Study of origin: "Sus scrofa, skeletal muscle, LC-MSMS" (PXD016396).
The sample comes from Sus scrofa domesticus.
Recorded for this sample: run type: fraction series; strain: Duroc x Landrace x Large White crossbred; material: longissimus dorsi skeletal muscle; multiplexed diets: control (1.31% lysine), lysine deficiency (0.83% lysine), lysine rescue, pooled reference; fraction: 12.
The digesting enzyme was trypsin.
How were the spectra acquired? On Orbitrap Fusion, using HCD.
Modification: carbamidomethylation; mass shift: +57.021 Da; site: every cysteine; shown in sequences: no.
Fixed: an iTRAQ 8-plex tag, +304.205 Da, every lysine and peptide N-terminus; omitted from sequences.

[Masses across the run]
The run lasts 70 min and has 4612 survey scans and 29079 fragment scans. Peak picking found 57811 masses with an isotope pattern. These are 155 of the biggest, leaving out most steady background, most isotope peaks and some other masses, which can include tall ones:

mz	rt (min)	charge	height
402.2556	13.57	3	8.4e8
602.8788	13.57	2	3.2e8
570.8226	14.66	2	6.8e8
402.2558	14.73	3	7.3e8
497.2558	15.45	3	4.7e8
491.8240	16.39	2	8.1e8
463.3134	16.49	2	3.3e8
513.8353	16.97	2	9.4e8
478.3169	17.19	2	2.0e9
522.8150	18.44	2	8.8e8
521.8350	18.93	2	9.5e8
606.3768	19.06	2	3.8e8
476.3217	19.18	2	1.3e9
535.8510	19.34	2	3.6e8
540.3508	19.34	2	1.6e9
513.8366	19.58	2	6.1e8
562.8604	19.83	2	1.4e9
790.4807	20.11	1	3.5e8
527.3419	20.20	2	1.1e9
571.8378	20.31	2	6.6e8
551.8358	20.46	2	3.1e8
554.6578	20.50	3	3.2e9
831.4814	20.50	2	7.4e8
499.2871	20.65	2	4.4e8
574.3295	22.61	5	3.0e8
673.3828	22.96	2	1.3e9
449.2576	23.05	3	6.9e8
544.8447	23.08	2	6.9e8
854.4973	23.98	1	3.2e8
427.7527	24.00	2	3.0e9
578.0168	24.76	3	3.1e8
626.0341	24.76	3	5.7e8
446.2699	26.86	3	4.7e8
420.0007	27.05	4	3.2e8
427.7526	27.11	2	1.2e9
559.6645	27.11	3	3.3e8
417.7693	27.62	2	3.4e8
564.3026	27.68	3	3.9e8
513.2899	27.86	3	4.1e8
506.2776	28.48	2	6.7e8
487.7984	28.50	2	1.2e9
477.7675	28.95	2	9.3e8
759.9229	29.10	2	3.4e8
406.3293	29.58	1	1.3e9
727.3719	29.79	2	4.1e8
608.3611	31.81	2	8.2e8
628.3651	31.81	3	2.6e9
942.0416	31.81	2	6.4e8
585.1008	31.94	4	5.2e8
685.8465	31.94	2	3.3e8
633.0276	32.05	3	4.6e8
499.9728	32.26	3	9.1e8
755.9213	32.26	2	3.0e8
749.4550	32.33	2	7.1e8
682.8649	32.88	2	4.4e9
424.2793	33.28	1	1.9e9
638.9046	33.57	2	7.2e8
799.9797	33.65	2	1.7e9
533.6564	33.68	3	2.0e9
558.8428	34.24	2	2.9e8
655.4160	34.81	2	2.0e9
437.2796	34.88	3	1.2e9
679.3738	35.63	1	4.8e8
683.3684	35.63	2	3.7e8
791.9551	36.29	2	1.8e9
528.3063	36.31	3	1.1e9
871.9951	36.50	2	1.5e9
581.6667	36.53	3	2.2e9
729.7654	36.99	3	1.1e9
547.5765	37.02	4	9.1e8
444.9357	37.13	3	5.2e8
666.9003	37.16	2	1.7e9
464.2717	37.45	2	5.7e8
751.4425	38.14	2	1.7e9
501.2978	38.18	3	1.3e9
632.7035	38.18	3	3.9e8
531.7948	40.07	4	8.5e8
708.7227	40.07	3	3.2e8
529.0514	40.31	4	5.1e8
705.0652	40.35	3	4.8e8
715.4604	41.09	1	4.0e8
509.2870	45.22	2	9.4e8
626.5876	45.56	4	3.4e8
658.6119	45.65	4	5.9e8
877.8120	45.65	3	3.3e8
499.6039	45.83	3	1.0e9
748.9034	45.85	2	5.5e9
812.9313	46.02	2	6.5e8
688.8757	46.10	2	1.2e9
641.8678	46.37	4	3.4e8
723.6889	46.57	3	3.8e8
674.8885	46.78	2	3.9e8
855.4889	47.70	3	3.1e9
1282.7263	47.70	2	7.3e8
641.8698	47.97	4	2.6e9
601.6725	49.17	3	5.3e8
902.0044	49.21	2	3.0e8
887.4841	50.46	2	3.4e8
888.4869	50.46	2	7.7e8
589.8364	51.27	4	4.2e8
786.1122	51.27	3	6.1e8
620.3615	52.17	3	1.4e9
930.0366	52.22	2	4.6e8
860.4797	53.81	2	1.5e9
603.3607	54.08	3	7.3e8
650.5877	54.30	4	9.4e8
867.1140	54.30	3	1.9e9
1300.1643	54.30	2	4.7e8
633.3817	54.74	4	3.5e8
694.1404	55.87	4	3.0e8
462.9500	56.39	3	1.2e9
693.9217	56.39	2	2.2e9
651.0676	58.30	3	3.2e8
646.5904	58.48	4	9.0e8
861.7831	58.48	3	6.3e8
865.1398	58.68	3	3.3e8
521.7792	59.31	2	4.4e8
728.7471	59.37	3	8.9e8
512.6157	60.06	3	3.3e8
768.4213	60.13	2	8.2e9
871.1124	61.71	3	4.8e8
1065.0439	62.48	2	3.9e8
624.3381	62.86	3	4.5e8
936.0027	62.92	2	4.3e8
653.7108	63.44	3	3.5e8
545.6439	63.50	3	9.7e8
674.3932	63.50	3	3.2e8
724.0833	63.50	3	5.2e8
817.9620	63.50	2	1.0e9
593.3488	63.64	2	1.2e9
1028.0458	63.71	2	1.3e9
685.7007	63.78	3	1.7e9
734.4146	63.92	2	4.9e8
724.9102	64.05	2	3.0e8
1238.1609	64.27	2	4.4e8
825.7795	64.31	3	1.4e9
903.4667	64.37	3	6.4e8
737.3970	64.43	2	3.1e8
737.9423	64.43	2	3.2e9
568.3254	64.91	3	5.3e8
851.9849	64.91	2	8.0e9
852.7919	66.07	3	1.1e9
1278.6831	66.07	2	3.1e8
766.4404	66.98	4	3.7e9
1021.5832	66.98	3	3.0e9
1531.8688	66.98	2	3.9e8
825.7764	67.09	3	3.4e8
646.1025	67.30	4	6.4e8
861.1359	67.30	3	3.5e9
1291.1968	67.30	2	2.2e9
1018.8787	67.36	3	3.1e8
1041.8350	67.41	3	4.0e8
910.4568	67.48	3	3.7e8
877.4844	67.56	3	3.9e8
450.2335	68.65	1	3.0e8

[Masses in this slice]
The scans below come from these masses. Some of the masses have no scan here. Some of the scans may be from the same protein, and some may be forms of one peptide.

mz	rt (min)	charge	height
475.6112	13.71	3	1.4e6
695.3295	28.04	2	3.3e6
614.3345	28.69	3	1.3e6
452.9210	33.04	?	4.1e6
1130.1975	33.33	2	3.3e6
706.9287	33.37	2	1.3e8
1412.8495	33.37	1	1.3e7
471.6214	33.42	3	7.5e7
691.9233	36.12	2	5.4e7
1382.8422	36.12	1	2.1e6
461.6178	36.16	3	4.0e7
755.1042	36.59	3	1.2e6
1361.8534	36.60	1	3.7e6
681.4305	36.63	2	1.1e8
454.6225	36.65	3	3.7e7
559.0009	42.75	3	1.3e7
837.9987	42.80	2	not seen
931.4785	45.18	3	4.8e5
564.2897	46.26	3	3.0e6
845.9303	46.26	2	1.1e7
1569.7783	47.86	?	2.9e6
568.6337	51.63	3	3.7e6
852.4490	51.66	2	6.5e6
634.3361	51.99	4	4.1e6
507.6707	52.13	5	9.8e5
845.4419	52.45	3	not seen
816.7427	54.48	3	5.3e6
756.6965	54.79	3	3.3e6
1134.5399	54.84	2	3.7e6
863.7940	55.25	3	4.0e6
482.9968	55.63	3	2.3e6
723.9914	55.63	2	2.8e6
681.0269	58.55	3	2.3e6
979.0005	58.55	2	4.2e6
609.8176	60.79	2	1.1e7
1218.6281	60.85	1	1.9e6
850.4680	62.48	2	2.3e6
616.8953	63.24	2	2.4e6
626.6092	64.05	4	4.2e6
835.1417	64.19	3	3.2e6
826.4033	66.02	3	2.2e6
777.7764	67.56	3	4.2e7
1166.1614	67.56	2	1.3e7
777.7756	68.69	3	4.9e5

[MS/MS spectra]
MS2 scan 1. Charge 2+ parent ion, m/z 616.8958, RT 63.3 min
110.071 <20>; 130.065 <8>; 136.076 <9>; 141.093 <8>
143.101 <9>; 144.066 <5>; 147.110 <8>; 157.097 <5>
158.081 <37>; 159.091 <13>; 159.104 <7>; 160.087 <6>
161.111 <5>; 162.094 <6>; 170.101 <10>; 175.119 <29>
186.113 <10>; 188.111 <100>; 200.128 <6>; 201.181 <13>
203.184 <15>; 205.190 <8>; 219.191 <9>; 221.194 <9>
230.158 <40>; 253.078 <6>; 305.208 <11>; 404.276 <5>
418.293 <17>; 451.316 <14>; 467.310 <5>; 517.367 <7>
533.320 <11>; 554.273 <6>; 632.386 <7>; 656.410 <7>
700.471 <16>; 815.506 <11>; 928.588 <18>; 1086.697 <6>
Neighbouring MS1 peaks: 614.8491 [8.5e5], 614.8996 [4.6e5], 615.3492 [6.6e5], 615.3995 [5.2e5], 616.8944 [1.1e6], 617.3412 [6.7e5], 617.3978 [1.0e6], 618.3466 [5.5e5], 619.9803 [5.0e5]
What each peak is: [(175.119, "y1"), (418.293, "b1"), (700.471, "y6"), (815.506, "y7"), (533.320, "b2"), (632.386, "b3")]
First choice: LDVVTLLR (prob. 95%)
Source protein: Voltage-dependent L-type calcium channel subunit alpha (CACNA1S, A0A8D1R0T7)

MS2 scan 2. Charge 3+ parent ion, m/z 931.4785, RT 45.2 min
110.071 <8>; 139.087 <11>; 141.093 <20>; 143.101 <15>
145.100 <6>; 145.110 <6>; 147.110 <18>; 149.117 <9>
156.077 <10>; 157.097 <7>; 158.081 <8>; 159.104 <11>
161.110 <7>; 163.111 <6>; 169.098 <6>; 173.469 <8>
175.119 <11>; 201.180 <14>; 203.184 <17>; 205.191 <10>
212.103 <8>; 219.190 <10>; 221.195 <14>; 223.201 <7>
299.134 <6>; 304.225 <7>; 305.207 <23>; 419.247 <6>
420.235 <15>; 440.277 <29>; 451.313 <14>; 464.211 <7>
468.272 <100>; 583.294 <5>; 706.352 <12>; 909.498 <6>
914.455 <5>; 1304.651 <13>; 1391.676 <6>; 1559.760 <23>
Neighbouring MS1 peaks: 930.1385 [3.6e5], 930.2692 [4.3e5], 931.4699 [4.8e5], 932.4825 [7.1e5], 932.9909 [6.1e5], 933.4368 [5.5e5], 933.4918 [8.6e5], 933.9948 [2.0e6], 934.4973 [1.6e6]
What each peak is: no assignments
First choice: not identified

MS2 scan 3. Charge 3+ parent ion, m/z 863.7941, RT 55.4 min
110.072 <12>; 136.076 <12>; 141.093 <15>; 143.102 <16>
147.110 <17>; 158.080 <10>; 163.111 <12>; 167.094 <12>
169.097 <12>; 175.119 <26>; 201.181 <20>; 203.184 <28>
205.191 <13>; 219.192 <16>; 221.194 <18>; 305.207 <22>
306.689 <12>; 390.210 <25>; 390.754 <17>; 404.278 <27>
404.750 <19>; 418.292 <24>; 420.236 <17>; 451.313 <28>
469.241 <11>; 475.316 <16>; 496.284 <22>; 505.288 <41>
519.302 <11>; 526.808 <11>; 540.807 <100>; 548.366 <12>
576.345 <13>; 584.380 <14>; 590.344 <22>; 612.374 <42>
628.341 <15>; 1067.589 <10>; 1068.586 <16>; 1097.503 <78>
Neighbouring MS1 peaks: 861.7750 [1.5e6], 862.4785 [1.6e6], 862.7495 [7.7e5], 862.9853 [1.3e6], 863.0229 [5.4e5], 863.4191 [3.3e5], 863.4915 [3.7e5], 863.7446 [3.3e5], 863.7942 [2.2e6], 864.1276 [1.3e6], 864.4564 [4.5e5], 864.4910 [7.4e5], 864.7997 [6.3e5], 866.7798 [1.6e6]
What each peak is: [(540.807, "b8 2+"), (1097.503, "y9"), (612.374, "b3"), (505.288, "b7 2+"), (175.119, "y1"), (390.210, "y3"), (418.292, "b1"), (590.344, "b9 2+"), (496.284, "b7-H2O 2+"), (404.750, "b5 2+"), (475.316, "b2"), (584.380, "a3"), (169.097, "internal-PA"), (306.689, "b3 2+"), (110.072, "imm(H)"), (136.076, "imm(Y)"), (469.241, "internal-PVSNA")]
First choice: LGHPVSNAVITVPAYFNDSQR (prob. 99%)
Source protein: Heat shock 70 kDa protein 1B (HSPA1B, Q6S4N2) (or a close relative)

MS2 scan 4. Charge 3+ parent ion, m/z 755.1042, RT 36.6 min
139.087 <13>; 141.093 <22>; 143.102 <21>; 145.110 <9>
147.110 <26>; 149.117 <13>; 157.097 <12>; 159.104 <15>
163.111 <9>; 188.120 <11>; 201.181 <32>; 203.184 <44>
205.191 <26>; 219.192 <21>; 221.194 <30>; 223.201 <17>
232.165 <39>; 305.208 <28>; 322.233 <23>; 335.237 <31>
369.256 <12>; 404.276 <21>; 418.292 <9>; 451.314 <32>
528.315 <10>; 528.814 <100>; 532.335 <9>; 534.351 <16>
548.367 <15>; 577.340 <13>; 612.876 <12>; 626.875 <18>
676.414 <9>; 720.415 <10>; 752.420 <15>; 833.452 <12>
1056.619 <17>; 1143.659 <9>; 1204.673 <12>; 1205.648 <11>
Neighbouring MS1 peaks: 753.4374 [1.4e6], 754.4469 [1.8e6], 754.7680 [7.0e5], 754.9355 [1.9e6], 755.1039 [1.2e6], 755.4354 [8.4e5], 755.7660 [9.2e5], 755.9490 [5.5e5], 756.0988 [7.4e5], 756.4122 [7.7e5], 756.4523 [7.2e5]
What each peak is: [(528.814, "b4 2+"), (451.314, "y1"), (305.208, "intact tag"), (626.875, "b6 2+"), (1056.619, "b4"), (534.351, "y2-CH4SO"), (577.340, "b5 2+"), (369.256, "b1 2+"), (720.415, "y4-CH4SO"), (676.414, "b7 2+"), (1143.659, "y8-CH4SO")]
First choice: KFGDPVVQADM(ox)K (prob. 98%)
Source protein: Heat shock 70 kDa protein 1B (HSPA1B, Q6S4N2)

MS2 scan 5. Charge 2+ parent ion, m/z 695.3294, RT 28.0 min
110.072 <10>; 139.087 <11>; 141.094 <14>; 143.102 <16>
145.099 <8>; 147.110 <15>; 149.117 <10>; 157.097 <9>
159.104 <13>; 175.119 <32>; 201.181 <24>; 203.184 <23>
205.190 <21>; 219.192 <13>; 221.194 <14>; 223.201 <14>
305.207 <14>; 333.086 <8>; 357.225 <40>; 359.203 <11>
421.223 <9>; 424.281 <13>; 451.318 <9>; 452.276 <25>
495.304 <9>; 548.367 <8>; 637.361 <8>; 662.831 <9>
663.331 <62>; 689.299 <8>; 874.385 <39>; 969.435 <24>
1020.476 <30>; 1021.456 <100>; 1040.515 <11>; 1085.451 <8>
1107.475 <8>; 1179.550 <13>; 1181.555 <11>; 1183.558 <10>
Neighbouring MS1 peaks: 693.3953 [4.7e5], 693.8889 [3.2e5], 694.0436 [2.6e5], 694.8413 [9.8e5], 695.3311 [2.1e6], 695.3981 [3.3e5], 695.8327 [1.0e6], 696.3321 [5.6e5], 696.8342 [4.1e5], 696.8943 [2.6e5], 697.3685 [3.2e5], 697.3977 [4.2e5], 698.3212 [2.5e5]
What each peak is: [(663.331, "p-CH4SO 2+"), (357.225, "y3-CH4SO"), (874.385, "y8-CH4SO"), (175.119, "y1"), (452.276, "b1"), (969.435, "b6"), (424.281, "a1"), (421.223, "y3"), (637.361, "b3"), (689.299, "y6-CH4SO")]
First choice: FGQCGDVM(ox)R (prob. 98%)
Source protein: Myosin light chain 6B (MYL6B, A0A8D0SL51)

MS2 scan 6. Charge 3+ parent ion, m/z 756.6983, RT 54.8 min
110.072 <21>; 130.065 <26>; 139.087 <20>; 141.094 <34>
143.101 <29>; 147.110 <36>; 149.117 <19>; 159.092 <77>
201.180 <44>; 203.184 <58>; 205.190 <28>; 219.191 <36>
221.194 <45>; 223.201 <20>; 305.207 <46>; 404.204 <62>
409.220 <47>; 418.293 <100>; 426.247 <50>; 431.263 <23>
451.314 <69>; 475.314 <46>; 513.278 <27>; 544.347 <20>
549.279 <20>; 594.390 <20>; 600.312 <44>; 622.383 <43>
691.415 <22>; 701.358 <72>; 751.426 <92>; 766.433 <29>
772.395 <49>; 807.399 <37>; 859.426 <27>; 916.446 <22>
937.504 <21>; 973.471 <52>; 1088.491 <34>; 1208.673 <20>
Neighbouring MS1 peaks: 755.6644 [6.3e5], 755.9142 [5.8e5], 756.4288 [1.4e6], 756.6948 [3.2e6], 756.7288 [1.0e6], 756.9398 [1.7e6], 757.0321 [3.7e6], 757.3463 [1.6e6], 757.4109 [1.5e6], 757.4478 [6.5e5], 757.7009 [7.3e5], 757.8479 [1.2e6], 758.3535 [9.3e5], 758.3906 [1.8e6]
What each peak is: [(418.293, "b1"), (751.426, "b4"), (159.092, "imm(W)"), (701.358, "y7"), (973.471, "y11"), (426.247, "y4"), (772.395, "y8"), (409.220, "y4-NH3"), (475.314, "b2"), (600.312, "y6"), (622.383, "b3"), (1088.491, "y12"), (859.426, "y9"), (513.278, "y5"), (916.446, "y10"), (937.504, "b5"), (594.390, "a3")]
First choice: IGFEWNEDGGSATSSPGPR (prob. 99%)
Source protein: Serpin family F member 1 (A0A8D1K1R0)

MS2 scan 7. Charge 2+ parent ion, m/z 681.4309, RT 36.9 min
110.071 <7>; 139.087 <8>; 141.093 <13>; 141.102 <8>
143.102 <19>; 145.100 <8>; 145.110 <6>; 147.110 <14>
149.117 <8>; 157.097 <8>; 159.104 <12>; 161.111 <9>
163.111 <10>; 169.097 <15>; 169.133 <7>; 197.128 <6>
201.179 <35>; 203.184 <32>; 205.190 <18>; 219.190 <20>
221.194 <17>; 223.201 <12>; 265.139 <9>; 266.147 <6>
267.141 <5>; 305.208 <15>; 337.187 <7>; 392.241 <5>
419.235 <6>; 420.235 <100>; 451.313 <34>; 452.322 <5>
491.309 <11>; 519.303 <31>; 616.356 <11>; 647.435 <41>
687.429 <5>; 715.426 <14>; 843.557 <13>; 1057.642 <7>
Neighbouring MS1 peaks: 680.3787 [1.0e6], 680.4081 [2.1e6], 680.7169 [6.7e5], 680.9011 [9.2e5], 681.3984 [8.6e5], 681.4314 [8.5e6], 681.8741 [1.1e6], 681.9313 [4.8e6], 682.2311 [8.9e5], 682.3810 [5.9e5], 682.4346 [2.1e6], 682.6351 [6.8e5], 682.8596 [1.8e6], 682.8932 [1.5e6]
What each peak is: [(420.235, "b1"), (647.435, "y3"), (451.313, "y1"), (519.303, "b2"), (305.208, "intact tag"), (715.426, "b4"), (843.557, "y5"), (616.356, "b3"), (491.309, "a2"), (169.133, "internal-VP-CO"), (197.128, "internal-VP"), (687.429, "a4"), (392.241, "a1")]
First choice: DVPVPVK (prob. 90%)
Source protein: Myosin light chain 6B (MYL6B, A0A8D0SL51)

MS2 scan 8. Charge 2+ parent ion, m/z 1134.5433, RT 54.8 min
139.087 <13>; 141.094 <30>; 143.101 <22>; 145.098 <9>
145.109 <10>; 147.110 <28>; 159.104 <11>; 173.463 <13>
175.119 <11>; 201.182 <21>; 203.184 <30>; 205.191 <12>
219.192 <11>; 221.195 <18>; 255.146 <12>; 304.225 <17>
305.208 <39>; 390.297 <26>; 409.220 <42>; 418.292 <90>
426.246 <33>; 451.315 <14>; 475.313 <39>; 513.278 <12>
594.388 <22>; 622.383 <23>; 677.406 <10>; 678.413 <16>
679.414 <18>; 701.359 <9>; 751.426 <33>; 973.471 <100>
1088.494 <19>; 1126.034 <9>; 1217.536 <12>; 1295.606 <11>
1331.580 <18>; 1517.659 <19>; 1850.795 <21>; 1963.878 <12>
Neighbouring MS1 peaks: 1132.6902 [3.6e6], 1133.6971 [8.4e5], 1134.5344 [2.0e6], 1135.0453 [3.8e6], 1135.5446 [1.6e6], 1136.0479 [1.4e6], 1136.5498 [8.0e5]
The same neutral mass as scan 6, at another charge and at about the same time. The peaks in common include that scan's b2, b3, b4, y4, y5, y7, y11 and y12.
What each peak is: [(973.471, "y11"), (418.292, "b1"), (409.220, "y4-NH3"), (475.313, "b2"), (426.246, "y4"), (751.426, "b4"), (390.297, "a1"), (622.383, "b3"), (594.388, "a3"), (1850.795, "y18"), (1088.494, "y12"), (1517.659, "y15"), (1331.580, "y14"), (1217.536, "y13"), (513.278, "y5"), (255.146, "y2-NH3"), (175.119, "y1"), (1295.606, "b8"), (1126.034, "p-NH3 2+"), (701.359, "y7")]
First choice: IGFEWNEDGGSATSSPGPR (prob. 99%)
Source protein: Serpin family F member 1 (A0A8D1K1R0)

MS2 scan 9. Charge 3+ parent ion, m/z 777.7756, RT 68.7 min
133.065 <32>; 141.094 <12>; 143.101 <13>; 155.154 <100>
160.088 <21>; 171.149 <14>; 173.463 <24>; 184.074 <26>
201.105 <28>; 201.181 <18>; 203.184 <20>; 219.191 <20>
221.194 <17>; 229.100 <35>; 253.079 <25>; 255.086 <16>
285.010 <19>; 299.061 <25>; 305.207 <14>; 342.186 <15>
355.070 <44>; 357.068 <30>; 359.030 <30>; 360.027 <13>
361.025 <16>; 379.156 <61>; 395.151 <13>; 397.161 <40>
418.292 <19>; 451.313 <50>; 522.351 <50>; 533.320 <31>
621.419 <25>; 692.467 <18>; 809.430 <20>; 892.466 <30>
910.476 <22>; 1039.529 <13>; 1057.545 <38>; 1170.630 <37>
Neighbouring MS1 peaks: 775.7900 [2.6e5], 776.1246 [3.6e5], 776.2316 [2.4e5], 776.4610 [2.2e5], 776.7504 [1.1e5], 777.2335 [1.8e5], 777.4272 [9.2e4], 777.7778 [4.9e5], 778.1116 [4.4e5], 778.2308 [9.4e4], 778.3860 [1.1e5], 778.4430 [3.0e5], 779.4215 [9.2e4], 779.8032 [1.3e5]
What each peak is: [(451.313, "y1"), (522.351, "y2"), (1057.545, "b6"), (1170.630, "b7"), (533.320, "b2"), (892.466, "b5-H2O"), (621.419, "y3"), (910.476, "b5"), (809.430, "b4"), (418.292, "b1"), (1039.529, "b6-H2O")]
First choice: IDFETFLPMLQAVAK (prob. 99%)
Source protein: Myosin light chain 6B (MYL6B, A0A8D0SL51)

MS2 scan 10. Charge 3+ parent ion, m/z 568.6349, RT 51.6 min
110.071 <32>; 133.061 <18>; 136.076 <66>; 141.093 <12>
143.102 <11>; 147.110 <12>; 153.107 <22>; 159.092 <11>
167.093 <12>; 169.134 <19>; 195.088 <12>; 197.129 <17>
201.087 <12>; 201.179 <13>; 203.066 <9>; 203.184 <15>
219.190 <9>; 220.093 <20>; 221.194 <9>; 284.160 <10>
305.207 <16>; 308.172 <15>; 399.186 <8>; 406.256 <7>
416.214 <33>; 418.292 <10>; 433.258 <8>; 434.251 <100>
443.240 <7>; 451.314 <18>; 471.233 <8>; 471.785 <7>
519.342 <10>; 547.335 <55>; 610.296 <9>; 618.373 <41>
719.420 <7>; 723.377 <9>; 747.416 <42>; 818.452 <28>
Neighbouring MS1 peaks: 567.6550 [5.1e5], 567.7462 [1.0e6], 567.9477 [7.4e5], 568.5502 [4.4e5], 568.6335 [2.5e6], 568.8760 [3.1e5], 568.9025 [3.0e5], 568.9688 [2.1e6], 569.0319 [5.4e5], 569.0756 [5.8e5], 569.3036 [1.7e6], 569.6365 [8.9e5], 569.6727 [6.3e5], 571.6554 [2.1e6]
What each peak is: [(434.251, "b1"), (136.076, "imm(Y)"), (547.335, "b2"), (747.416, "b4"), (618.373, "b3"), (416.214, "y4"), (110.071, "imm(H)"), (818.452, "b5"), (220.093, "y2"), (169.134, "internal-PV-CO"), (133.061, "y1"), (197.129, "internal-PV"), (308.172, "internal-LGH"), (195.088, "internal-GH"), (167.093, "internal-GH-CO"), (201.087, "internal-AE"), (284.160, "internal-PVS"), (519.342, "a2"), (723.377, "y7"), (610.296, "y6"), (203.066, "y2-NH3"), (399.186, "y4-NH3"), (471.233, "internal-YLGH"), (719.420, "a4"), (406.256, "a1")]
First choice: EIAEAYLGHPVSN (prob. 99%)
Source protein: Heat shock 70 kDa protein 1B (HSPA1B, Q6S4N2)

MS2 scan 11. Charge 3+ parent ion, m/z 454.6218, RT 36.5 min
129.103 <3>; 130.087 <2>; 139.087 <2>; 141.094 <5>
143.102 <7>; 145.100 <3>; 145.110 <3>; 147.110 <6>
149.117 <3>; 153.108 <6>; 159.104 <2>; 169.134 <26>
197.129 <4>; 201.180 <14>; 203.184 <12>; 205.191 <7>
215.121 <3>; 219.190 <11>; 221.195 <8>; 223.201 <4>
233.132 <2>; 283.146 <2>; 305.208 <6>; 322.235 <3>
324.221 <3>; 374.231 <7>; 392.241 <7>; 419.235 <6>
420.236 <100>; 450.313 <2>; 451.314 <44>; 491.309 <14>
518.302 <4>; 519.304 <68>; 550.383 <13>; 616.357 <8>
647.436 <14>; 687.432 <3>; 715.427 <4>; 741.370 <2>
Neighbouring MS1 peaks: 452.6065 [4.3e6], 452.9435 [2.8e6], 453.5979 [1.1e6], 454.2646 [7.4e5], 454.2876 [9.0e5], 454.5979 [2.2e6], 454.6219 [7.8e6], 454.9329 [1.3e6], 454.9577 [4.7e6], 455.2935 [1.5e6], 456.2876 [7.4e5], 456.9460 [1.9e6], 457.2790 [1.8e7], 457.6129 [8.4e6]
Same neutral mass as scan 7, at another charge and at about the same time. The peaks in common include scan 7's b1, b2, b3, b4, y1 and y3.
What each peak is: [(420.236, "b1"), (519.304, "b2"), (451.314, "y1"), (169.134, "internal-VP-CO"), (491.309, "a2"), (647.436, "y3"), (550.383, "y2"), (616.357, "b3"), (392.241, "a1"), (305.208, "intact tag"), (715.427, "b4"), (197.129, "internal-VP"), (324.221, "y3 2+"), (687.432, "a4")]
First choice: DVPVPVK (prob. 99%)
Source protein: Myosin light chain 6B (MYL6B, A0A8D0SL51)

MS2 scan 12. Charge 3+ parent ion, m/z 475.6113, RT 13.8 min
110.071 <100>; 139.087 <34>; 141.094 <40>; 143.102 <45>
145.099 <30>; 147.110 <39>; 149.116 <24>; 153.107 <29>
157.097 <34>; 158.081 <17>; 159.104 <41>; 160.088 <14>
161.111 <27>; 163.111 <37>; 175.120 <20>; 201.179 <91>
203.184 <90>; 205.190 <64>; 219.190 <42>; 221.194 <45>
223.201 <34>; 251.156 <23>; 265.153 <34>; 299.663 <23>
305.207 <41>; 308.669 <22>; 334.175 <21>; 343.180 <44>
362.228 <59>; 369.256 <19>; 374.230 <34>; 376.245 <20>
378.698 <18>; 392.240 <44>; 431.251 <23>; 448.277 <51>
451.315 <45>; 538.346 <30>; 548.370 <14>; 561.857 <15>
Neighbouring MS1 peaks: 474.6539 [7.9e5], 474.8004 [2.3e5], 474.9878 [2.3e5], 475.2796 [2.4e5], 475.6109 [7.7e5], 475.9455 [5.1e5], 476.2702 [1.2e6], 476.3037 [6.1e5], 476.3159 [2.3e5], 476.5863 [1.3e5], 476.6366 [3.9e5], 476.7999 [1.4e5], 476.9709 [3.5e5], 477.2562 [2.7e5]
What each peak is: [(110.071, "imm(H)"), (451.315, "y1"), (392.240, "b1"), (343.180, "b4-H2O 2+"), (265.153, "b2 2+"), (538.346, "y2"), (299.663, "b3-H2O 2+"), (308.669, "b3 2+"), (378.698, "b5-H2O 2+")]
First choice: SHSSAISK (prob. 98%)
Source protein: Homer protein homolog 1 (HOMER1, A0A8D1RL89)

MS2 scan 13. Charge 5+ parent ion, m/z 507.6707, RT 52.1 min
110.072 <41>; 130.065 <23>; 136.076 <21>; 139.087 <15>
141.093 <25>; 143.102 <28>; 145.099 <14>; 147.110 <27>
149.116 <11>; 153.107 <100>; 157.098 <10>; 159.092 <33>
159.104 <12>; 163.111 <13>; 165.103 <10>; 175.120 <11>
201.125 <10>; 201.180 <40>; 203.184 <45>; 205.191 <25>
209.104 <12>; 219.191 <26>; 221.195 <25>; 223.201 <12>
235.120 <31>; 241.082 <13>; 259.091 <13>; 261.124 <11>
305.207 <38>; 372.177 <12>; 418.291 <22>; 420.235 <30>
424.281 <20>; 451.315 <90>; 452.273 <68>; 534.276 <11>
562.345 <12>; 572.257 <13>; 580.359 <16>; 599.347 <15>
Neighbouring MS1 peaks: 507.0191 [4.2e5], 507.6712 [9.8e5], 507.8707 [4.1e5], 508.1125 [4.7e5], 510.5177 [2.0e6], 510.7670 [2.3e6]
What each peak is: [(451.315, "y1"), (452.273, "b1"), (110.072, "imm(H)"), (159.092, "imm(W)"), (424.281, "a1"), (580.359, "y2"), (599.347, "b2"), (572.257, "internal-PHHAE"), (372.177, "internal-PHH"), (562.345, "y2-H2O")]
First choice: FFQEEVIPHHAEWEK (prob. 90%)
Source protein: Long-chain specific acyl-CoA dehydrogenase, mitochondrial (ACADL, P79274)

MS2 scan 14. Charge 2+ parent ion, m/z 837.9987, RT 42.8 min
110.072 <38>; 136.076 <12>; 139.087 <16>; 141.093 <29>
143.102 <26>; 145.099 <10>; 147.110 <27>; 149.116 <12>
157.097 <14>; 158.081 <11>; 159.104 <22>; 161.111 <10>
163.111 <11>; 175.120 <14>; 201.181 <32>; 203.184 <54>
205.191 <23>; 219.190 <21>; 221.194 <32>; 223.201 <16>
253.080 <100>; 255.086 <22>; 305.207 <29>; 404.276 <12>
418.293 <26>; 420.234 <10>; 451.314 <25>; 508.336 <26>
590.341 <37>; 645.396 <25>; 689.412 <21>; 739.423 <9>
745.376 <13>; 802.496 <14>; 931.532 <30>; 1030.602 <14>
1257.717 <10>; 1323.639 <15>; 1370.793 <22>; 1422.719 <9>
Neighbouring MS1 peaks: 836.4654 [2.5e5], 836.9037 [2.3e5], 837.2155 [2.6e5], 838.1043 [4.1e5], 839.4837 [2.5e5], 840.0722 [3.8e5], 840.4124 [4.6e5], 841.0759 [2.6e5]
What each peak is: [(110.072, "imm(H)"), (590.341, "b3"), (931.532, "b6"), (508.336, "y2"), (418.293, "b1"), (645.396, "y3"), (451.314, "y1"), (689.412, "b4"), (802.496, "b5"), (1030.602, "b7"), (1257.717, "y9")]
First choice: LGDVIEVHGK (prob. 99%)
Source protein: Alpha-crystallin B chain (CRYAB, Q7M2W6)

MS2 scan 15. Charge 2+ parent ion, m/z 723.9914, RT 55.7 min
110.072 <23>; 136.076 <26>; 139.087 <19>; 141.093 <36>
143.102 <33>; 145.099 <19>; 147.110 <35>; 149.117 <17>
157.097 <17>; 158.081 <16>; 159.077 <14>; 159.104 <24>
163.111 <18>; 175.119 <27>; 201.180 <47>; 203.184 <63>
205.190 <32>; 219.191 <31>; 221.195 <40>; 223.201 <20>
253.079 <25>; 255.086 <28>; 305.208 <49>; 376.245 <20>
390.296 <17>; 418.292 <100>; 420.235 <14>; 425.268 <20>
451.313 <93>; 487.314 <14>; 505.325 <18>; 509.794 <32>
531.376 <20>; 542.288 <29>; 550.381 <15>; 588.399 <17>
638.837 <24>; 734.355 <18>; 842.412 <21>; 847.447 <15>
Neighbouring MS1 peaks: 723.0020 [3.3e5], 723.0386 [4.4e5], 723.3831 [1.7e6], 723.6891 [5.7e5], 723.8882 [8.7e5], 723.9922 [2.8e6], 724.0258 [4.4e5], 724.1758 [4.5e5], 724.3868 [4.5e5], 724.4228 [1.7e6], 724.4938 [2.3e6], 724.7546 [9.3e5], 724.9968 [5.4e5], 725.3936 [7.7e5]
What each peak is: [(418.292, "b1"), (451.313, "y1"), (305.208, "intact tag"), (531.376, "b2"), (588.399, "b3"), (390.296, "a1"), (550.381, "y2")]
First choice: LLGPLVVK (prob. 60%)

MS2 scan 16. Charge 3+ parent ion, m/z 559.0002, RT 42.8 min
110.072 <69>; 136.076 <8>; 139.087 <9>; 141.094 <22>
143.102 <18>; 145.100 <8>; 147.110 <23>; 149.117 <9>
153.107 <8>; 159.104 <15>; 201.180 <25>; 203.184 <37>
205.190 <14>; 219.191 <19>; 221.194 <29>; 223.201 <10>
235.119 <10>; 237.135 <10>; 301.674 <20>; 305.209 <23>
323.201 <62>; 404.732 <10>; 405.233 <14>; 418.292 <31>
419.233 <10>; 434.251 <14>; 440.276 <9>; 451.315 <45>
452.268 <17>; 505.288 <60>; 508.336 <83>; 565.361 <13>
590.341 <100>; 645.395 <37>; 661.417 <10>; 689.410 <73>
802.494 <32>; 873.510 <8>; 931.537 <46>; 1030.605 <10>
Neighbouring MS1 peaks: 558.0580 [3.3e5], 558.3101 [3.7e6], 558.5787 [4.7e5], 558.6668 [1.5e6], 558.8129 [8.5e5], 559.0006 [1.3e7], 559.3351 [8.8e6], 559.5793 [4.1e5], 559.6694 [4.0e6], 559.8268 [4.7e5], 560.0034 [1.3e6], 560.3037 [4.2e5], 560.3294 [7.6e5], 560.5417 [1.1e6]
The same neutral mass as scan 14, in a different charge state and at about the same time. Shared peaks include that scan's b3, b4, b5, b6, b7, y1, y2 and y3.
What each peak is: [(590.341, "b3"), (508.336, "y2"), (689.410, "b4"), (110.072, "imm(H)"), (323.201, "y3 2+"), (931.537, "b6"), (451.315, "y1"), (645.395, "y3"), (802.494, "b5"), (418.292, "b1"), (305.209, "intact tag"), (1030.605, "b7"), (661.417, "a4"), (237.135, "internal-VH"), (873.510, "y5")]
First choice: LGDVIEVHGK (prob. 99%)
Source protein: Alpha-crystallin B chain (CRYAB, Q7M2W6)

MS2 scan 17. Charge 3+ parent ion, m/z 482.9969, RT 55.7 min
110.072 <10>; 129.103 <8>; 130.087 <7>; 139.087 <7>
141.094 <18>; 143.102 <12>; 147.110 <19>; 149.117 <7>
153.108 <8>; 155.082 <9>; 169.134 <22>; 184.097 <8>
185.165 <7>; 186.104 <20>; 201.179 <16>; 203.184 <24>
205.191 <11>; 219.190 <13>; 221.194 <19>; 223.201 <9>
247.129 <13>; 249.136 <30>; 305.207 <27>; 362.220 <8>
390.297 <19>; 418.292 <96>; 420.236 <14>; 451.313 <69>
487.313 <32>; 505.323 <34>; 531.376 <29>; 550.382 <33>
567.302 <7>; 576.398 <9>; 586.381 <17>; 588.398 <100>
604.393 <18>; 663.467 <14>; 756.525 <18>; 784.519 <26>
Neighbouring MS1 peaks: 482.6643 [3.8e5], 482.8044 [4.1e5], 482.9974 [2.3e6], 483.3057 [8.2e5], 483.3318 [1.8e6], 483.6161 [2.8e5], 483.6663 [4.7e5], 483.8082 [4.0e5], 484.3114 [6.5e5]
What each peak is: [(588.398, "b3"), (418.292, "b1"), (451.313, "y1"), (550.382, "y2"), (531.376, "b2"), (784.519, "b5"), (390.297, "a1"), (756.525, "a5"), (663.467, "y3"), (155.082, "internal-GP")]
First choice: LLGPVLVK (prob. 90%)
Source protein: Prefoldin subunit 6 (PFDN6, A0A8D0JJ21)

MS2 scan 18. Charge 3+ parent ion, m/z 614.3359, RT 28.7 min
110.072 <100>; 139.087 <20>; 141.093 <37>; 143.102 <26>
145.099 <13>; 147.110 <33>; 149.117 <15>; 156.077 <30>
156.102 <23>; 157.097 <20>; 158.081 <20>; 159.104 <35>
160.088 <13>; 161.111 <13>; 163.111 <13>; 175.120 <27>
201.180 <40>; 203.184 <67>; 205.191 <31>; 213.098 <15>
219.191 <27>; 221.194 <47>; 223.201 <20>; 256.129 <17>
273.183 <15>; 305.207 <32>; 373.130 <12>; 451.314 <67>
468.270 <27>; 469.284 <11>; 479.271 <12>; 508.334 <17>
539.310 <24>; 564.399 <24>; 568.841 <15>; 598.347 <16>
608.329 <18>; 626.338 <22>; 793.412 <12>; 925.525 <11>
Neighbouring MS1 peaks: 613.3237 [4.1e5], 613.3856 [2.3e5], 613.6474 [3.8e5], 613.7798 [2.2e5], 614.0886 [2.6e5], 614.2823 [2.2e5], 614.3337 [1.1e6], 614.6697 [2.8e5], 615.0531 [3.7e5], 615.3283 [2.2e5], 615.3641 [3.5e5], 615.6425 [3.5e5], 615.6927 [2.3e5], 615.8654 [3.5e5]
What each peak is: [(110.072, "imm(H)"), (451.314, "y1"), (305.207, "intact tag"), (564.399, "y2"), (626.338, "b3"), (608.329, "y9 2+"), (598.347, "a3"), (479.271, "b2")]
First choice: SSFPSGGSEHLK (prob. 65%)
Source protein: Glutaredoxin 3 (A0A8D1IYL5), if the peptide is right

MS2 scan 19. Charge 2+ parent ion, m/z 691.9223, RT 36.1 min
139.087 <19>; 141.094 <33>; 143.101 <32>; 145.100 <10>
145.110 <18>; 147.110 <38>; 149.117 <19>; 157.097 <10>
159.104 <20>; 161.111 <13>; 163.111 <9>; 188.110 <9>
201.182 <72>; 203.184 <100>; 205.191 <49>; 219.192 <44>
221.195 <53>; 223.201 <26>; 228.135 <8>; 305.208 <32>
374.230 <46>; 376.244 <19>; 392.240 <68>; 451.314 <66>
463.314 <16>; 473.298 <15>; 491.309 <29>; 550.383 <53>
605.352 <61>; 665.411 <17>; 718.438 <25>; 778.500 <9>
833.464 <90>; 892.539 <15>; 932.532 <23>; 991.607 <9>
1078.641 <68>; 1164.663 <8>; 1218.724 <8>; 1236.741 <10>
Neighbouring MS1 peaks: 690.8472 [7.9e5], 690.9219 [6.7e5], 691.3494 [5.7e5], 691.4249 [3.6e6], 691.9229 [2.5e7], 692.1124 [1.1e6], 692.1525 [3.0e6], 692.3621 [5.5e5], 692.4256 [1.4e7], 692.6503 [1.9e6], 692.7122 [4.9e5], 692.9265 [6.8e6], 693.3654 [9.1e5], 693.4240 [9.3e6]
What each peak is: [(833.464, "b5"), (392.240, "b1"), (451.314, "y1"), (605.352, "b3"), (550.383, "y2"), (491.309, "b2"), (718.438, "b4"), (932.532, "b6"), (665.411, "y3"), (463.314, "a2"), (473.298, "b2-H2O"), (892.539, "y5"), (778.500, "y4"), (991.607, "y6")]
First choice: SVNLDVK (prob. 99%)
Source protein: Alpha-crystallin B chain (CRYAB, Q7M2W6)

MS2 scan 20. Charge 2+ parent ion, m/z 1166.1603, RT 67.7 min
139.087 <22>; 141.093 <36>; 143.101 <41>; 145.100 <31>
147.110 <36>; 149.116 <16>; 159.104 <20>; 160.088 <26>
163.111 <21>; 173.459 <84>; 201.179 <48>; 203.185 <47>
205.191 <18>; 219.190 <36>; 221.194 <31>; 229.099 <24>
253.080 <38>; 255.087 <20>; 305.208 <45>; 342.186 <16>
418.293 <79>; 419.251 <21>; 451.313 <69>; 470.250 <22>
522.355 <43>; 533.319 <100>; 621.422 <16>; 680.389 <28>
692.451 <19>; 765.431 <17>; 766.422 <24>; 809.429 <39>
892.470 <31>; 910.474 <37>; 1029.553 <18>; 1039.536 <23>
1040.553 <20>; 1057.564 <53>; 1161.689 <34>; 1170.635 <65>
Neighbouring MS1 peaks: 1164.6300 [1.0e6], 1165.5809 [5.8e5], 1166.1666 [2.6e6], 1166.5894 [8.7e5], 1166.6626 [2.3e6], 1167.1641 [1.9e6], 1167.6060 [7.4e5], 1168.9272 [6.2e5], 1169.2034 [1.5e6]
The same neutral mass as scan 9, in a different charge state. Recurring here: scan 9's b2, b4, b5, b6, b7, y1, y2 and y3.
What each peak is: [(533.319, "b2"), (418.293, "b1"), (451.313, "y1"), (1170.635, "b7"), (1057.564, "b6"), (305.208, "intact tag"), (522.355, "y2"), (809.429, "b4"), (910.474, "b5"), (1161.689, "y8"), (892.470, "b5-H2O"), (680.389, "b3"), (229.099, "internal-PM"), (1039.536, "b6-H2O"), (692.451, "y4"), (1029.553, "a6"), (621.422, "y3")]
First choice: IDFETFLPMLQAVAK (prob. 99%)
Source protein: Myosin light chain 6B (MYL6B, A0A8D0SL51)

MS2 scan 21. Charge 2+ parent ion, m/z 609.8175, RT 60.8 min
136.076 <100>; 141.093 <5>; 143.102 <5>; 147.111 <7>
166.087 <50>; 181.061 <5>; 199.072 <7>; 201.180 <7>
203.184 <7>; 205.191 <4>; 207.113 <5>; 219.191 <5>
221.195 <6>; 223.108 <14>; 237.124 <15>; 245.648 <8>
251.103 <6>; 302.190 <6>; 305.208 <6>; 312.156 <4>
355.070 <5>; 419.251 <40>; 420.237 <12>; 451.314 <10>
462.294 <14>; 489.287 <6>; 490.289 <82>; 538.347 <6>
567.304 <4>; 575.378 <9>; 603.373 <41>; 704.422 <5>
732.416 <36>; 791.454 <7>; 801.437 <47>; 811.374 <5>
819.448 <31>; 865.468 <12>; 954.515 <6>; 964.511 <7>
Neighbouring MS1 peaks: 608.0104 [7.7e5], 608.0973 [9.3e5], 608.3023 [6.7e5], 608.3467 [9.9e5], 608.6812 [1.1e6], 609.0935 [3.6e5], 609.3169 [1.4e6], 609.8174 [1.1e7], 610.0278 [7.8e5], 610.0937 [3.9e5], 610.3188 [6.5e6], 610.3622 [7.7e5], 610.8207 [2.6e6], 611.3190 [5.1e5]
What each peak is: [(136.076, "imm(Y)"), (490.289, "b2"), (166.087, "y1"), (801.437, "b5-H2O"), (603.373, "b3"), (419.251, "b1"), (732.416, "b4"), (819.448, "b5"), (237.124, "y2"), (223.108, "internal-SY-CO"), (462.294, "a2"), (575.378, "a3"), (964.511, "b6-H2O"), (791.454, "a5"), (251.103, "internal-SY"), (704.422, "a4")]
First choice: NALESYAF (prob. 99%)
Source protein: Heat shock 70 kDa protein 1B (HSPA1B, Q6S4N2) (or a close relative)

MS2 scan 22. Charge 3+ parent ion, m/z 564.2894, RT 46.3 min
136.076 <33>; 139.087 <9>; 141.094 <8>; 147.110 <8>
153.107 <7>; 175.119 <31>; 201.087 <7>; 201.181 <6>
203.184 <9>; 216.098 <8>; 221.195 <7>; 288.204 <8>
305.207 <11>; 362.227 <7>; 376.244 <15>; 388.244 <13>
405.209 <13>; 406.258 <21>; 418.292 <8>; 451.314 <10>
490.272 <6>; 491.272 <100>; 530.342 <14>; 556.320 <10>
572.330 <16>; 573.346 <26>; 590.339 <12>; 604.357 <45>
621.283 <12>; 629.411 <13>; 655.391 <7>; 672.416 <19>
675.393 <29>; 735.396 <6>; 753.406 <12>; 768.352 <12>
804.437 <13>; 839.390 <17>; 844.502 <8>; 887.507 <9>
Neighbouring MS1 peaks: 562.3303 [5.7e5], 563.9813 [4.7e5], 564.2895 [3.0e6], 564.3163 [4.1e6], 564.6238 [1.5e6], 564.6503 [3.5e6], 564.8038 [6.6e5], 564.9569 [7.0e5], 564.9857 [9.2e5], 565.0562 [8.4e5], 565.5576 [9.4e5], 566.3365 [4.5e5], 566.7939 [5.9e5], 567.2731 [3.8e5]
What each peak is: [(136.076, "imm(Y)"), (175.119, "y1"), (406.258, "b1"), (839.390, "y7"), (572.330, "b3-H2O"), (405.209, "y3"), (768.352, "y6"), (621.283, "y5"), (590.339, "b3"), (753.406, "b4"), (735.396, "b4-H2O")]
First choice: TPSYVAFTDTER (prob. 99%)
Source protein: Heat shock 70 kDa protein 1B (HSPA1B, Q6S4N2) (or a close relative)

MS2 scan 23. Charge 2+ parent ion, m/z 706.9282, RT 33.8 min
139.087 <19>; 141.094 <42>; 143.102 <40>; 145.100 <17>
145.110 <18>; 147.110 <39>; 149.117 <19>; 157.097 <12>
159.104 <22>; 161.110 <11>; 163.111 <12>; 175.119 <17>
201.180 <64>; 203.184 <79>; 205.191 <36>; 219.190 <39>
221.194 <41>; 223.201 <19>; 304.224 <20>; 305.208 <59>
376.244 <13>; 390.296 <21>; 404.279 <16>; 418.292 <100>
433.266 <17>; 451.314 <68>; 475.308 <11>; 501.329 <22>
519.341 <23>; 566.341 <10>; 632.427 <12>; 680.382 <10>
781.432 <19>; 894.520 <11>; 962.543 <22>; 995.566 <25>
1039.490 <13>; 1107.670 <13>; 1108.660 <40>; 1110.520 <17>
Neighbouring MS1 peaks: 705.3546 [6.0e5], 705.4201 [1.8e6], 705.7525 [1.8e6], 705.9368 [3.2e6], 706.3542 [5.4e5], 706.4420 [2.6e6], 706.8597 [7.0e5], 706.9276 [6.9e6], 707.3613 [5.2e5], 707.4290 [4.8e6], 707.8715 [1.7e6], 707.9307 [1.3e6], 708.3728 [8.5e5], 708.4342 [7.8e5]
What each peak is: [(418.292, "b1"), (451.314, "y1"), (995.566, "y6"), (519.341, "b2"), (501.329, "b2-H2O"), (962.543, "b6"), (390.296, "a1"), (781.432, "y4"), (632.427, "b3"), (894.520, "y5"), (680.382, "y3"), (566.341, "y2")]
First choice: ITITNDK (prob. 99%)
Source protein: Heat shock 70 kDa protein 1B (HSPA1B, Q6S4N2) (or a close relative)

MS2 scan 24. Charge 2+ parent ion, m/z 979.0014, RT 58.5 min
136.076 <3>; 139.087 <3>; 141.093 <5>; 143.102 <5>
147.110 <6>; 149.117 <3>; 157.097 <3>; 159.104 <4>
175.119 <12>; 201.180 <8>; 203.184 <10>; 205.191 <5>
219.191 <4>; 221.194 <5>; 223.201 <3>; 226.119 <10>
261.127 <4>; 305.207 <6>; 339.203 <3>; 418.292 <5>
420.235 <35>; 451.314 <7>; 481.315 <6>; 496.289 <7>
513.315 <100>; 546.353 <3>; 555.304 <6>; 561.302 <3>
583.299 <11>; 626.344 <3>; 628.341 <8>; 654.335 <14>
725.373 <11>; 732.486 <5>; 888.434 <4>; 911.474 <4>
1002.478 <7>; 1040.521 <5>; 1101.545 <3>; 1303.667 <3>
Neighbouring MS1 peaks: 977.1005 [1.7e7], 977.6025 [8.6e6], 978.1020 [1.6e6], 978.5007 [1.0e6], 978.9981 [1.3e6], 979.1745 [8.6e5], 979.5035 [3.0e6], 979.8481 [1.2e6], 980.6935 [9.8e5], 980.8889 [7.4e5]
What each peak is: [(513.315, "y4"), (420.235, "b1"), (654.335, "b3"), (175.119, "y1"), (725.373, "b4"), (583.299, "b2"), (226.119, "internal-PQ"), (628.341, "y5"), (496.289, "y4-NH3"), (1002.478, "b6"), (555.304, "a2"), (888.434, "b5"), (339.203, "internal-PQL"), (626.344, "a3"), (136.076, "imm(Y)"), (1101.545, "b7"), (1303.667, "y11")]
First choice: DYAAYNVLDDPQLR (prob. 99%)
Source protein: Glutaredoxin-related protein 5, mitochondrial (GLRX5, A0A4X1SD79)

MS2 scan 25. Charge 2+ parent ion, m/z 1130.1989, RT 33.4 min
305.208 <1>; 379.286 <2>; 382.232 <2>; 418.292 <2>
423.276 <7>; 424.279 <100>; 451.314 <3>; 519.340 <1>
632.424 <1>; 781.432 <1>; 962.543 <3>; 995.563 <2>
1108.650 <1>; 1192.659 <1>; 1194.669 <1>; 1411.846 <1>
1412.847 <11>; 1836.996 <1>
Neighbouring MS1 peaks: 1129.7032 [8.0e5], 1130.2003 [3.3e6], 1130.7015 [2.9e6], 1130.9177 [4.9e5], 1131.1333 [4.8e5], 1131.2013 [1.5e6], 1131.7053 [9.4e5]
What each peak is: [(962.543, "b6"), (451.314, "y1"), (418.292, "b1"), (519.340, "b2"), (632.424, "b3"), (305.208, "intact tag")]
First choice: ITITNDKGRLSK isolated at M+1 (prob. 90%)
Source protein: Heat shock 70 kDa protein 1B (HSPA1B, Q6S4N2) (or a close relative)

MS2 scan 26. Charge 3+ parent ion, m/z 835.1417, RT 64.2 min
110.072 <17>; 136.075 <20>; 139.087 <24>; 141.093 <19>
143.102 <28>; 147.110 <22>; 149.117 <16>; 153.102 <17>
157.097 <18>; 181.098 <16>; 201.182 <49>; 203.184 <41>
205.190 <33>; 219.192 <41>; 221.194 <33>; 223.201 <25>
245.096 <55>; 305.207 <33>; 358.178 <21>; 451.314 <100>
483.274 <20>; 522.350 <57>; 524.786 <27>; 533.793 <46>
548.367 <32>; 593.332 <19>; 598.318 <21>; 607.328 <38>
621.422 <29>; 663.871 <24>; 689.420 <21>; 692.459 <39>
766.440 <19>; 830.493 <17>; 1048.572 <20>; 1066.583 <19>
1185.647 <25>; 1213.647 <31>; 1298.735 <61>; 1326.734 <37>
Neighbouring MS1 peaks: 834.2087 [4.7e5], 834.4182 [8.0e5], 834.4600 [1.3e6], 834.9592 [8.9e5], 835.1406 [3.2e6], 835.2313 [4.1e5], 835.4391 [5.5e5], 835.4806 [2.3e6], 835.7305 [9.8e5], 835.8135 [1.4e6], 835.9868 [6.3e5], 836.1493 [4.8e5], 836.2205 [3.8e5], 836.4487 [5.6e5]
Against scan 20, this peptide measures about 172.10 Da heavier. The peaks in common include scan 20's y1, y2, y3 and y4.
What each peak is: [(451.314, "y1"), (1298.735, "a8"), (522.350, "y2"), (245.096, "internal-PM(ox)"), (533.793, "b6 2+"), (692.459, "y4"), (607.328, "b7 2+"), (1326.734, "b8"), (1213.647, "b7"), (621.422, "y3"), (524.786, "b6-H2O 2+"), (1185.647, "a7"), (663.871, "b8 2+"), (598.318, "b7-H2O 2+"), (689.420, "b3"), (358.178, "internal-LPM(ox)"), (1048.572, "b6-H2O"), (483.274, "b5 2+"), (1066.583, "b6")]
First choice: RIDFETFLPM(ox)LQAVAK (prob. 99%)
Source protein: Myosin light chain 6B (MYL6B, A0A8D0SL51)

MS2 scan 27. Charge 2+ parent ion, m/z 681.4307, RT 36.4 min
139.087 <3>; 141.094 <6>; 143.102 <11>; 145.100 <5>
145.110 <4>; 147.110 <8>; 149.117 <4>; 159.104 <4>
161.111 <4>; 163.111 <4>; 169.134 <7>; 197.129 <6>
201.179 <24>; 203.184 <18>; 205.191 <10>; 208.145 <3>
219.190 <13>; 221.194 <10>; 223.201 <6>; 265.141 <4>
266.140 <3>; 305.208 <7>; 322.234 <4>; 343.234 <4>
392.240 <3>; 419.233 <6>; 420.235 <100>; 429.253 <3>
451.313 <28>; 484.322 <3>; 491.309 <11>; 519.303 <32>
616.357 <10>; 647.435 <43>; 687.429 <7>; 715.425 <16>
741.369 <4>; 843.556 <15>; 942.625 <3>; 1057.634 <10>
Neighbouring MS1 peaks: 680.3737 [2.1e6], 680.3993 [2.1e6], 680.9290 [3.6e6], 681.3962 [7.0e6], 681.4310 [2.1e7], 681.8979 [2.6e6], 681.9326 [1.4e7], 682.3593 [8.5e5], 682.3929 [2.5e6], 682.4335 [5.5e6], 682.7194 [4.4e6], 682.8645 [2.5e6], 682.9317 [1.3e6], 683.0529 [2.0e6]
The same precursor as scan 7 and at about the same time. The peaks in common include that scan's b1, b2, b3, b4, y1, y3 and y5.
What each peak is: [(420.235, "b1"), (647.435, "y3"), (519.303, "b2"), (451.313, "y1"), (715.425, "b4"), (843.556, "y5"), (491.309, "a2"), (616.357, "b3"), (687.429, "a4"), (169.134, "internal-VP-CO"), (197.129, "internal-VP"), (942.625, "y6"), (392.240, "a1")]
First choice: DVPVPVK (prob. 95%)
Source protein: Myosin light chain 6B (MYL6B, A0A8D0SL51)

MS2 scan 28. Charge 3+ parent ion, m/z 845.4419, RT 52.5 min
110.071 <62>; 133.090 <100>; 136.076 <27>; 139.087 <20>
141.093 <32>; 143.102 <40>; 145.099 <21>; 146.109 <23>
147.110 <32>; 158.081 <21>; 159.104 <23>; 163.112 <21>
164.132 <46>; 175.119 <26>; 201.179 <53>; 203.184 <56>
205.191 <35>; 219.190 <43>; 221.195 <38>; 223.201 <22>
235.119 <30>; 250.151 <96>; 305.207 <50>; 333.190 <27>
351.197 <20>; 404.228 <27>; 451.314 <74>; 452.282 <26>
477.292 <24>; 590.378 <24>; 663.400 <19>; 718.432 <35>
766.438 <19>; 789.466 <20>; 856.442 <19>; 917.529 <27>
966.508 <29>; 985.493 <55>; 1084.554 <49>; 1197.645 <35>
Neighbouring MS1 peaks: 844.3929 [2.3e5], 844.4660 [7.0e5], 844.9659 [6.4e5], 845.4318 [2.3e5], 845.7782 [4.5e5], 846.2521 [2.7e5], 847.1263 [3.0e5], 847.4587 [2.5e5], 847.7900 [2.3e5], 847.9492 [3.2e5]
What each peak is: [(451.314, "y1"), (110.071, "imm(H)"), (985.493, "b5"), (1084.554, "b6"), (1197.645, "b7"), (966.508, "y5"), (452.282, "b1"), (856.442, "b4"), (766.438, "y3")]
First choice: FFQEEVIPHHAEWEK (prob. 99%)
Source protein: Long-chain specific acyl-CoA dehydrogenase, mitochondrial (ACADL, P79274)

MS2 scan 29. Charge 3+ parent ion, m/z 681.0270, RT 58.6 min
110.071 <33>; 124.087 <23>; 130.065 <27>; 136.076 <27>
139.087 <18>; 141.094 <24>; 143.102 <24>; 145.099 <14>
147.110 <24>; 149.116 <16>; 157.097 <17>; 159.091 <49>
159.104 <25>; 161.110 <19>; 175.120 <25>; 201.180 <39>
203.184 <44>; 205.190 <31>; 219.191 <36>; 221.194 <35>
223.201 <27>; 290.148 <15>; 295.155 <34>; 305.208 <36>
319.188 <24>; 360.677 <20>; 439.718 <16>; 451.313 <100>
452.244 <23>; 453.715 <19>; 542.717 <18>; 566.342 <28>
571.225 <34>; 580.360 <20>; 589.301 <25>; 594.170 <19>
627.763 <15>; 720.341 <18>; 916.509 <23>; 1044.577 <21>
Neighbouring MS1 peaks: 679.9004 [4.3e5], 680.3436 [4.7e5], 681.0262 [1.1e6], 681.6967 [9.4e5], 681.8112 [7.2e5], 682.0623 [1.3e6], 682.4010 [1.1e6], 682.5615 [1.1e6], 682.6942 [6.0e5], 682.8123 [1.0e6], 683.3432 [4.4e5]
What each peak is: [(451.313, "y1"), (159.091, "imm(W)"), (305.208, "intact tag"), (295.155, "b2 2+"), (110.071, "imm(H)"), (566.342, "y2"), (589.301, "b2"), (452.244, "b1"), (360.677, "b3 2+"), (453.715, "b4 2+"), (720.341, "b3")]
First choice: M(ox)HMWVEDILDK (prob. 99%)
Source protein: Prenylcysteine oxidase 1 (PCYOX1, A0A0B8S035)

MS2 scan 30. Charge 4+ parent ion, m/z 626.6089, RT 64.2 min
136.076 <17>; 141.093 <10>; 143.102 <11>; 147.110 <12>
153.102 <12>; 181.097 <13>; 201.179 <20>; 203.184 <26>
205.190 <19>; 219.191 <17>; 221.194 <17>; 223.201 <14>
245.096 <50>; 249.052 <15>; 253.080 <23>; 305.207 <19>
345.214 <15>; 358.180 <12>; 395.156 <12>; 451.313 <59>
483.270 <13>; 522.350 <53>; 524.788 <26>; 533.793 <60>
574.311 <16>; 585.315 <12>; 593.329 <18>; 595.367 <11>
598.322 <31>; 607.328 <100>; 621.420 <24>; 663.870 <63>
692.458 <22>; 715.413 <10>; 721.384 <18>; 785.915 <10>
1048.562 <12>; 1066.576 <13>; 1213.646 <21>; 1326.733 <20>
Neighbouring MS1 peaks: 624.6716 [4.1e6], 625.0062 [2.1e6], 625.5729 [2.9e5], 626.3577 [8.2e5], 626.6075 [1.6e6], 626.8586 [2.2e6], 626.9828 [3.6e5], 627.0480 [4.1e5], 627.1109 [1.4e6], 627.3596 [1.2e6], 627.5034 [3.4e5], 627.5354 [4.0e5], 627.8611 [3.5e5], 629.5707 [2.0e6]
The same neutral mass as scan 26, in a different charge state and at about the same time. The peaks in common include scan 26's b7, b7 2+, b8, b8 2+, y1, y2, y3 and y4.
What each peak is: [(607.328, "b7 2+"), (663.870, "b8 2+"), (533.793, "b6 2+"), (451.313, "y1"), (522.350, "y2"), (245.096, "internal-PM(ox)"), (598.322, "b7-H2O 2+"), (524.788, "b6-H2O 2+"), (621.420, "y3"), (692.458, "y4"), (1213.646, "b7"), (1326.733, "b8"), (345.214, "b3 2+"), (1066.576, "b6"), (483.270, "b5 2+"), (1048.562, "b6-H2O"), (358.180, "internal-LPM(ox)"), (785.915, "b10 2+")]
First choice: RIDFETFLPM(ox)LQAVAK (prob. 99%)
Source protein: Myosin light chain 6B (MYL6B, A0A8D0SL51)

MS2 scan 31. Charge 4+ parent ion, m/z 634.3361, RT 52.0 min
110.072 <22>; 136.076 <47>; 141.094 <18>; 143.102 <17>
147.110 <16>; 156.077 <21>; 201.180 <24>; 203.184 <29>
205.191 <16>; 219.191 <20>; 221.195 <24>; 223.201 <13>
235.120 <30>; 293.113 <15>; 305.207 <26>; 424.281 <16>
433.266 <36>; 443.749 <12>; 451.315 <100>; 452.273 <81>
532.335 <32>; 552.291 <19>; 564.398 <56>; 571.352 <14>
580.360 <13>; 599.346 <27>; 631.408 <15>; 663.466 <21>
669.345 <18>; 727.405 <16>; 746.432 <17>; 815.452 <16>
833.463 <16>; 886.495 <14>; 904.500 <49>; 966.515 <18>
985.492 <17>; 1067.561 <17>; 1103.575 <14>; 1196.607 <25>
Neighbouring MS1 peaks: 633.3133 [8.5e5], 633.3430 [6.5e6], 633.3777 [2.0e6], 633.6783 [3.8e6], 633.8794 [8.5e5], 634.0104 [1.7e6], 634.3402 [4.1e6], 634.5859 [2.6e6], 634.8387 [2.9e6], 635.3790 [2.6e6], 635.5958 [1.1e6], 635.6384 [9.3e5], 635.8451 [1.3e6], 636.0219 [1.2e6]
The same neutral mass as scan 13, at another charge and at about the same time. Shared peaks include scan 13's b1, b2, y1 and y2.
What each peak is: [(451.315, "y1"), (452.273, "b1"), (599.346, "b2"), (110.072, "imm(H)"), (552.291, "y6 2+"), (966.515, "y5"), (669.345, "y8 2+"), (985.492, "b5"), (424.281, "a1"), (727.405, "b3"), (1103.575, "y6"), (571.352, "a2"), (580.360, "y2")]
First choice: FFQEEVIPHHAEWEK (prob. 99%)
Source protein: Long-chain specific acyl-CoA dehydrogenase, mitochondrial (ACADL, P79274)

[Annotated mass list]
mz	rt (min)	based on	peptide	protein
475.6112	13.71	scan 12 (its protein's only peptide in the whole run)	SHSSAISK	HOMER1 (rests on one peptide)
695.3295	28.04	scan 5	FGQCGDVM(ox)R	MYL6B
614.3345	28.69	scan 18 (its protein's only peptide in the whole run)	SSFPSGGSEHLK (uncertain)	Glutaredoxin 3 (A0A8D1IYL5), if the peptide is right (rests on one peptide)
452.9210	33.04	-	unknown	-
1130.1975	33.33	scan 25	ITITNDKGRLSK isolated at M+1	HSPA1B (or a close relative)
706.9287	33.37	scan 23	ITITNDK	HSPA1B (or a close relative)
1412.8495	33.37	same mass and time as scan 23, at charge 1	ITITNDK	HSPA1B (or a close relative)
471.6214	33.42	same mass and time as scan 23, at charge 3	ITITNDK	HSPA1B (or a close relative)
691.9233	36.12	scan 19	SVNLDVK	CRYAB
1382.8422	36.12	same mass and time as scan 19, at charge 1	SVNLDVK	CRYAB
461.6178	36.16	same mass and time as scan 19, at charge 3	SVNLDVK	CRYAB
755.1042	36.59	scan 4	KFGDPVVQADM(ox)K	HSPA1B
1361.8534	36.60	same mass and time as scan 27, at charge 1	DVPVPVK	MYL6B
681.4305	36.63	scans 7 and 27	DVPVPVK	MYL6B
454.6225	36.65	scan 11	DVPVPVK	MYL6B
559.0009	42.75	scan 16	LGDVIEVHGK	CRYAB
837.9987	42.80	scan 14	LGDVIEVHGK	CRYAB
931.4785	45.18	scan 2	unknown	-
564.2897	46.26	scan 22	TPSYVAFTDTER	HSPA1B (or a close relative)
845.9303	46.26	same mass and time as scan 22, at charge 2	TPSYVAFTDTER	HSPA1B (or a close relative)
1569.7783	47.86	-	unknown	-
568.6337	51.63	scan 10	EIAEAYLGHPVSN	HSPA1B
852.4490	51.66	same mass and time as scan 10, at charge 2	EIAEAYLGHPVSN	HSPA1B
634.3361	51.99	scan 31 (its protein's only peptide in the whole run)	FFQEEVIPHHAEWEK	ACADL (rests on one peptide)
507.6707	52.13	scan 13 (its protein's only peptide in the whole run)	FFQEEVIPHHAEWEK	ACADL (rests on one peptide)
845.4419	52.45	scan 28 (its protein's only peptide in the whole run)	FFQEEVIPHHAEWEK	ACADL (rests on one peptide)
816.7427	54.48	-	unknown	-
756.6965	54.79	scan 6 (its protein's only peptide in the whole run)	IGFEWNEDGGSATSSPGPR	Serpin family F member 1 (A0A8D1K1R0) (rests on one peptide)
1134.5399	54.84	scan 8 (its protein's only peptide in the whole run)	IGFEWNEDGGSATSSPGPR	Serpin family F member 1 (A0A8D1K1R0) (rests on one peptide)
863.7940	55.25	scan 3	LGHPVSNAVITVPAYFNDSQR	HSPA1B (or a close relative)
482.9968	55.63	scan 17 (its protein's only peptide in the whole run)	LLGPVLVK	PFDN6 (rests on one peptide)
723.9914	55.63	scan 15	LLGPLVVK (uncertain)	-
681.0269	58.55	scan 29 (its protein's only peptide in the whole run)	M(ox)HMWVEDILDK	PCYOX1 (rests on one peptide)
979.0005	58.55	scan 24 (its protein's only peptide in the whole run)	DYAAYNVLDDPQLR	GLRX5 (rests on one peptide)
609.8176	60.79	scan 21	NALESYAF	HSPA1B (or a close relative)
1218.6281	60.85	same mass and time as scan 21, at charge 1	NALESYAF	HSPA1B (or a close relative)
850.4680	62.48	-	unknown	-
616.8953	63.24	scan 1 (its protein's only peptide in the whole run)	LDVVTLLR	CACNA1S (rests on one peptide)
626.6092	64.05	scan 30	RIDFETFLPM(ox)LQAVAK	MYL6B
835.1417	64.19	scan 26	RIDFETFLPM(ox)LQAVAK	MYL6B
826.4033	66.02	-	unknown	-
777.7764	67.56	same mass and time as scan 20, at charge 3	IDFETFLPMLQAVAK	MYL6B
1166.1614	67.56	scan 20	IDFETFLPMLQAVAK	MYL6B
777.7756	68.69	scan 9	IDFETFLPMLQAVAK	MYL6B

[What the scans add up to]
- Scans 3, 4, 10, 21, 22, 23 and 25: 7 peptides of Heat shock 70 kDa protein 1B (HSPA1B, Q6S4N2). These scans cover residues 38-49, 77-88, 129-155, 501-512 and 540-547 of its 641 residues. 5 of the peptides could also come from a close relative.
- Scans 5, 7, 9, 11, 20, 26, 27 and 30: 4 peptides of Myosin light chain 6B (MYL6B, A0A8D0SL51). These scans cover residues 6-12, 102-110 and 137-152 of its 224 residues.
- Scans 14, 16 and 19: 2 peptides of Alpha-crystallin B chain (CRYAB, Q7M2W6). These scans cover residues 76-82 and 94-103 of its 175 residues.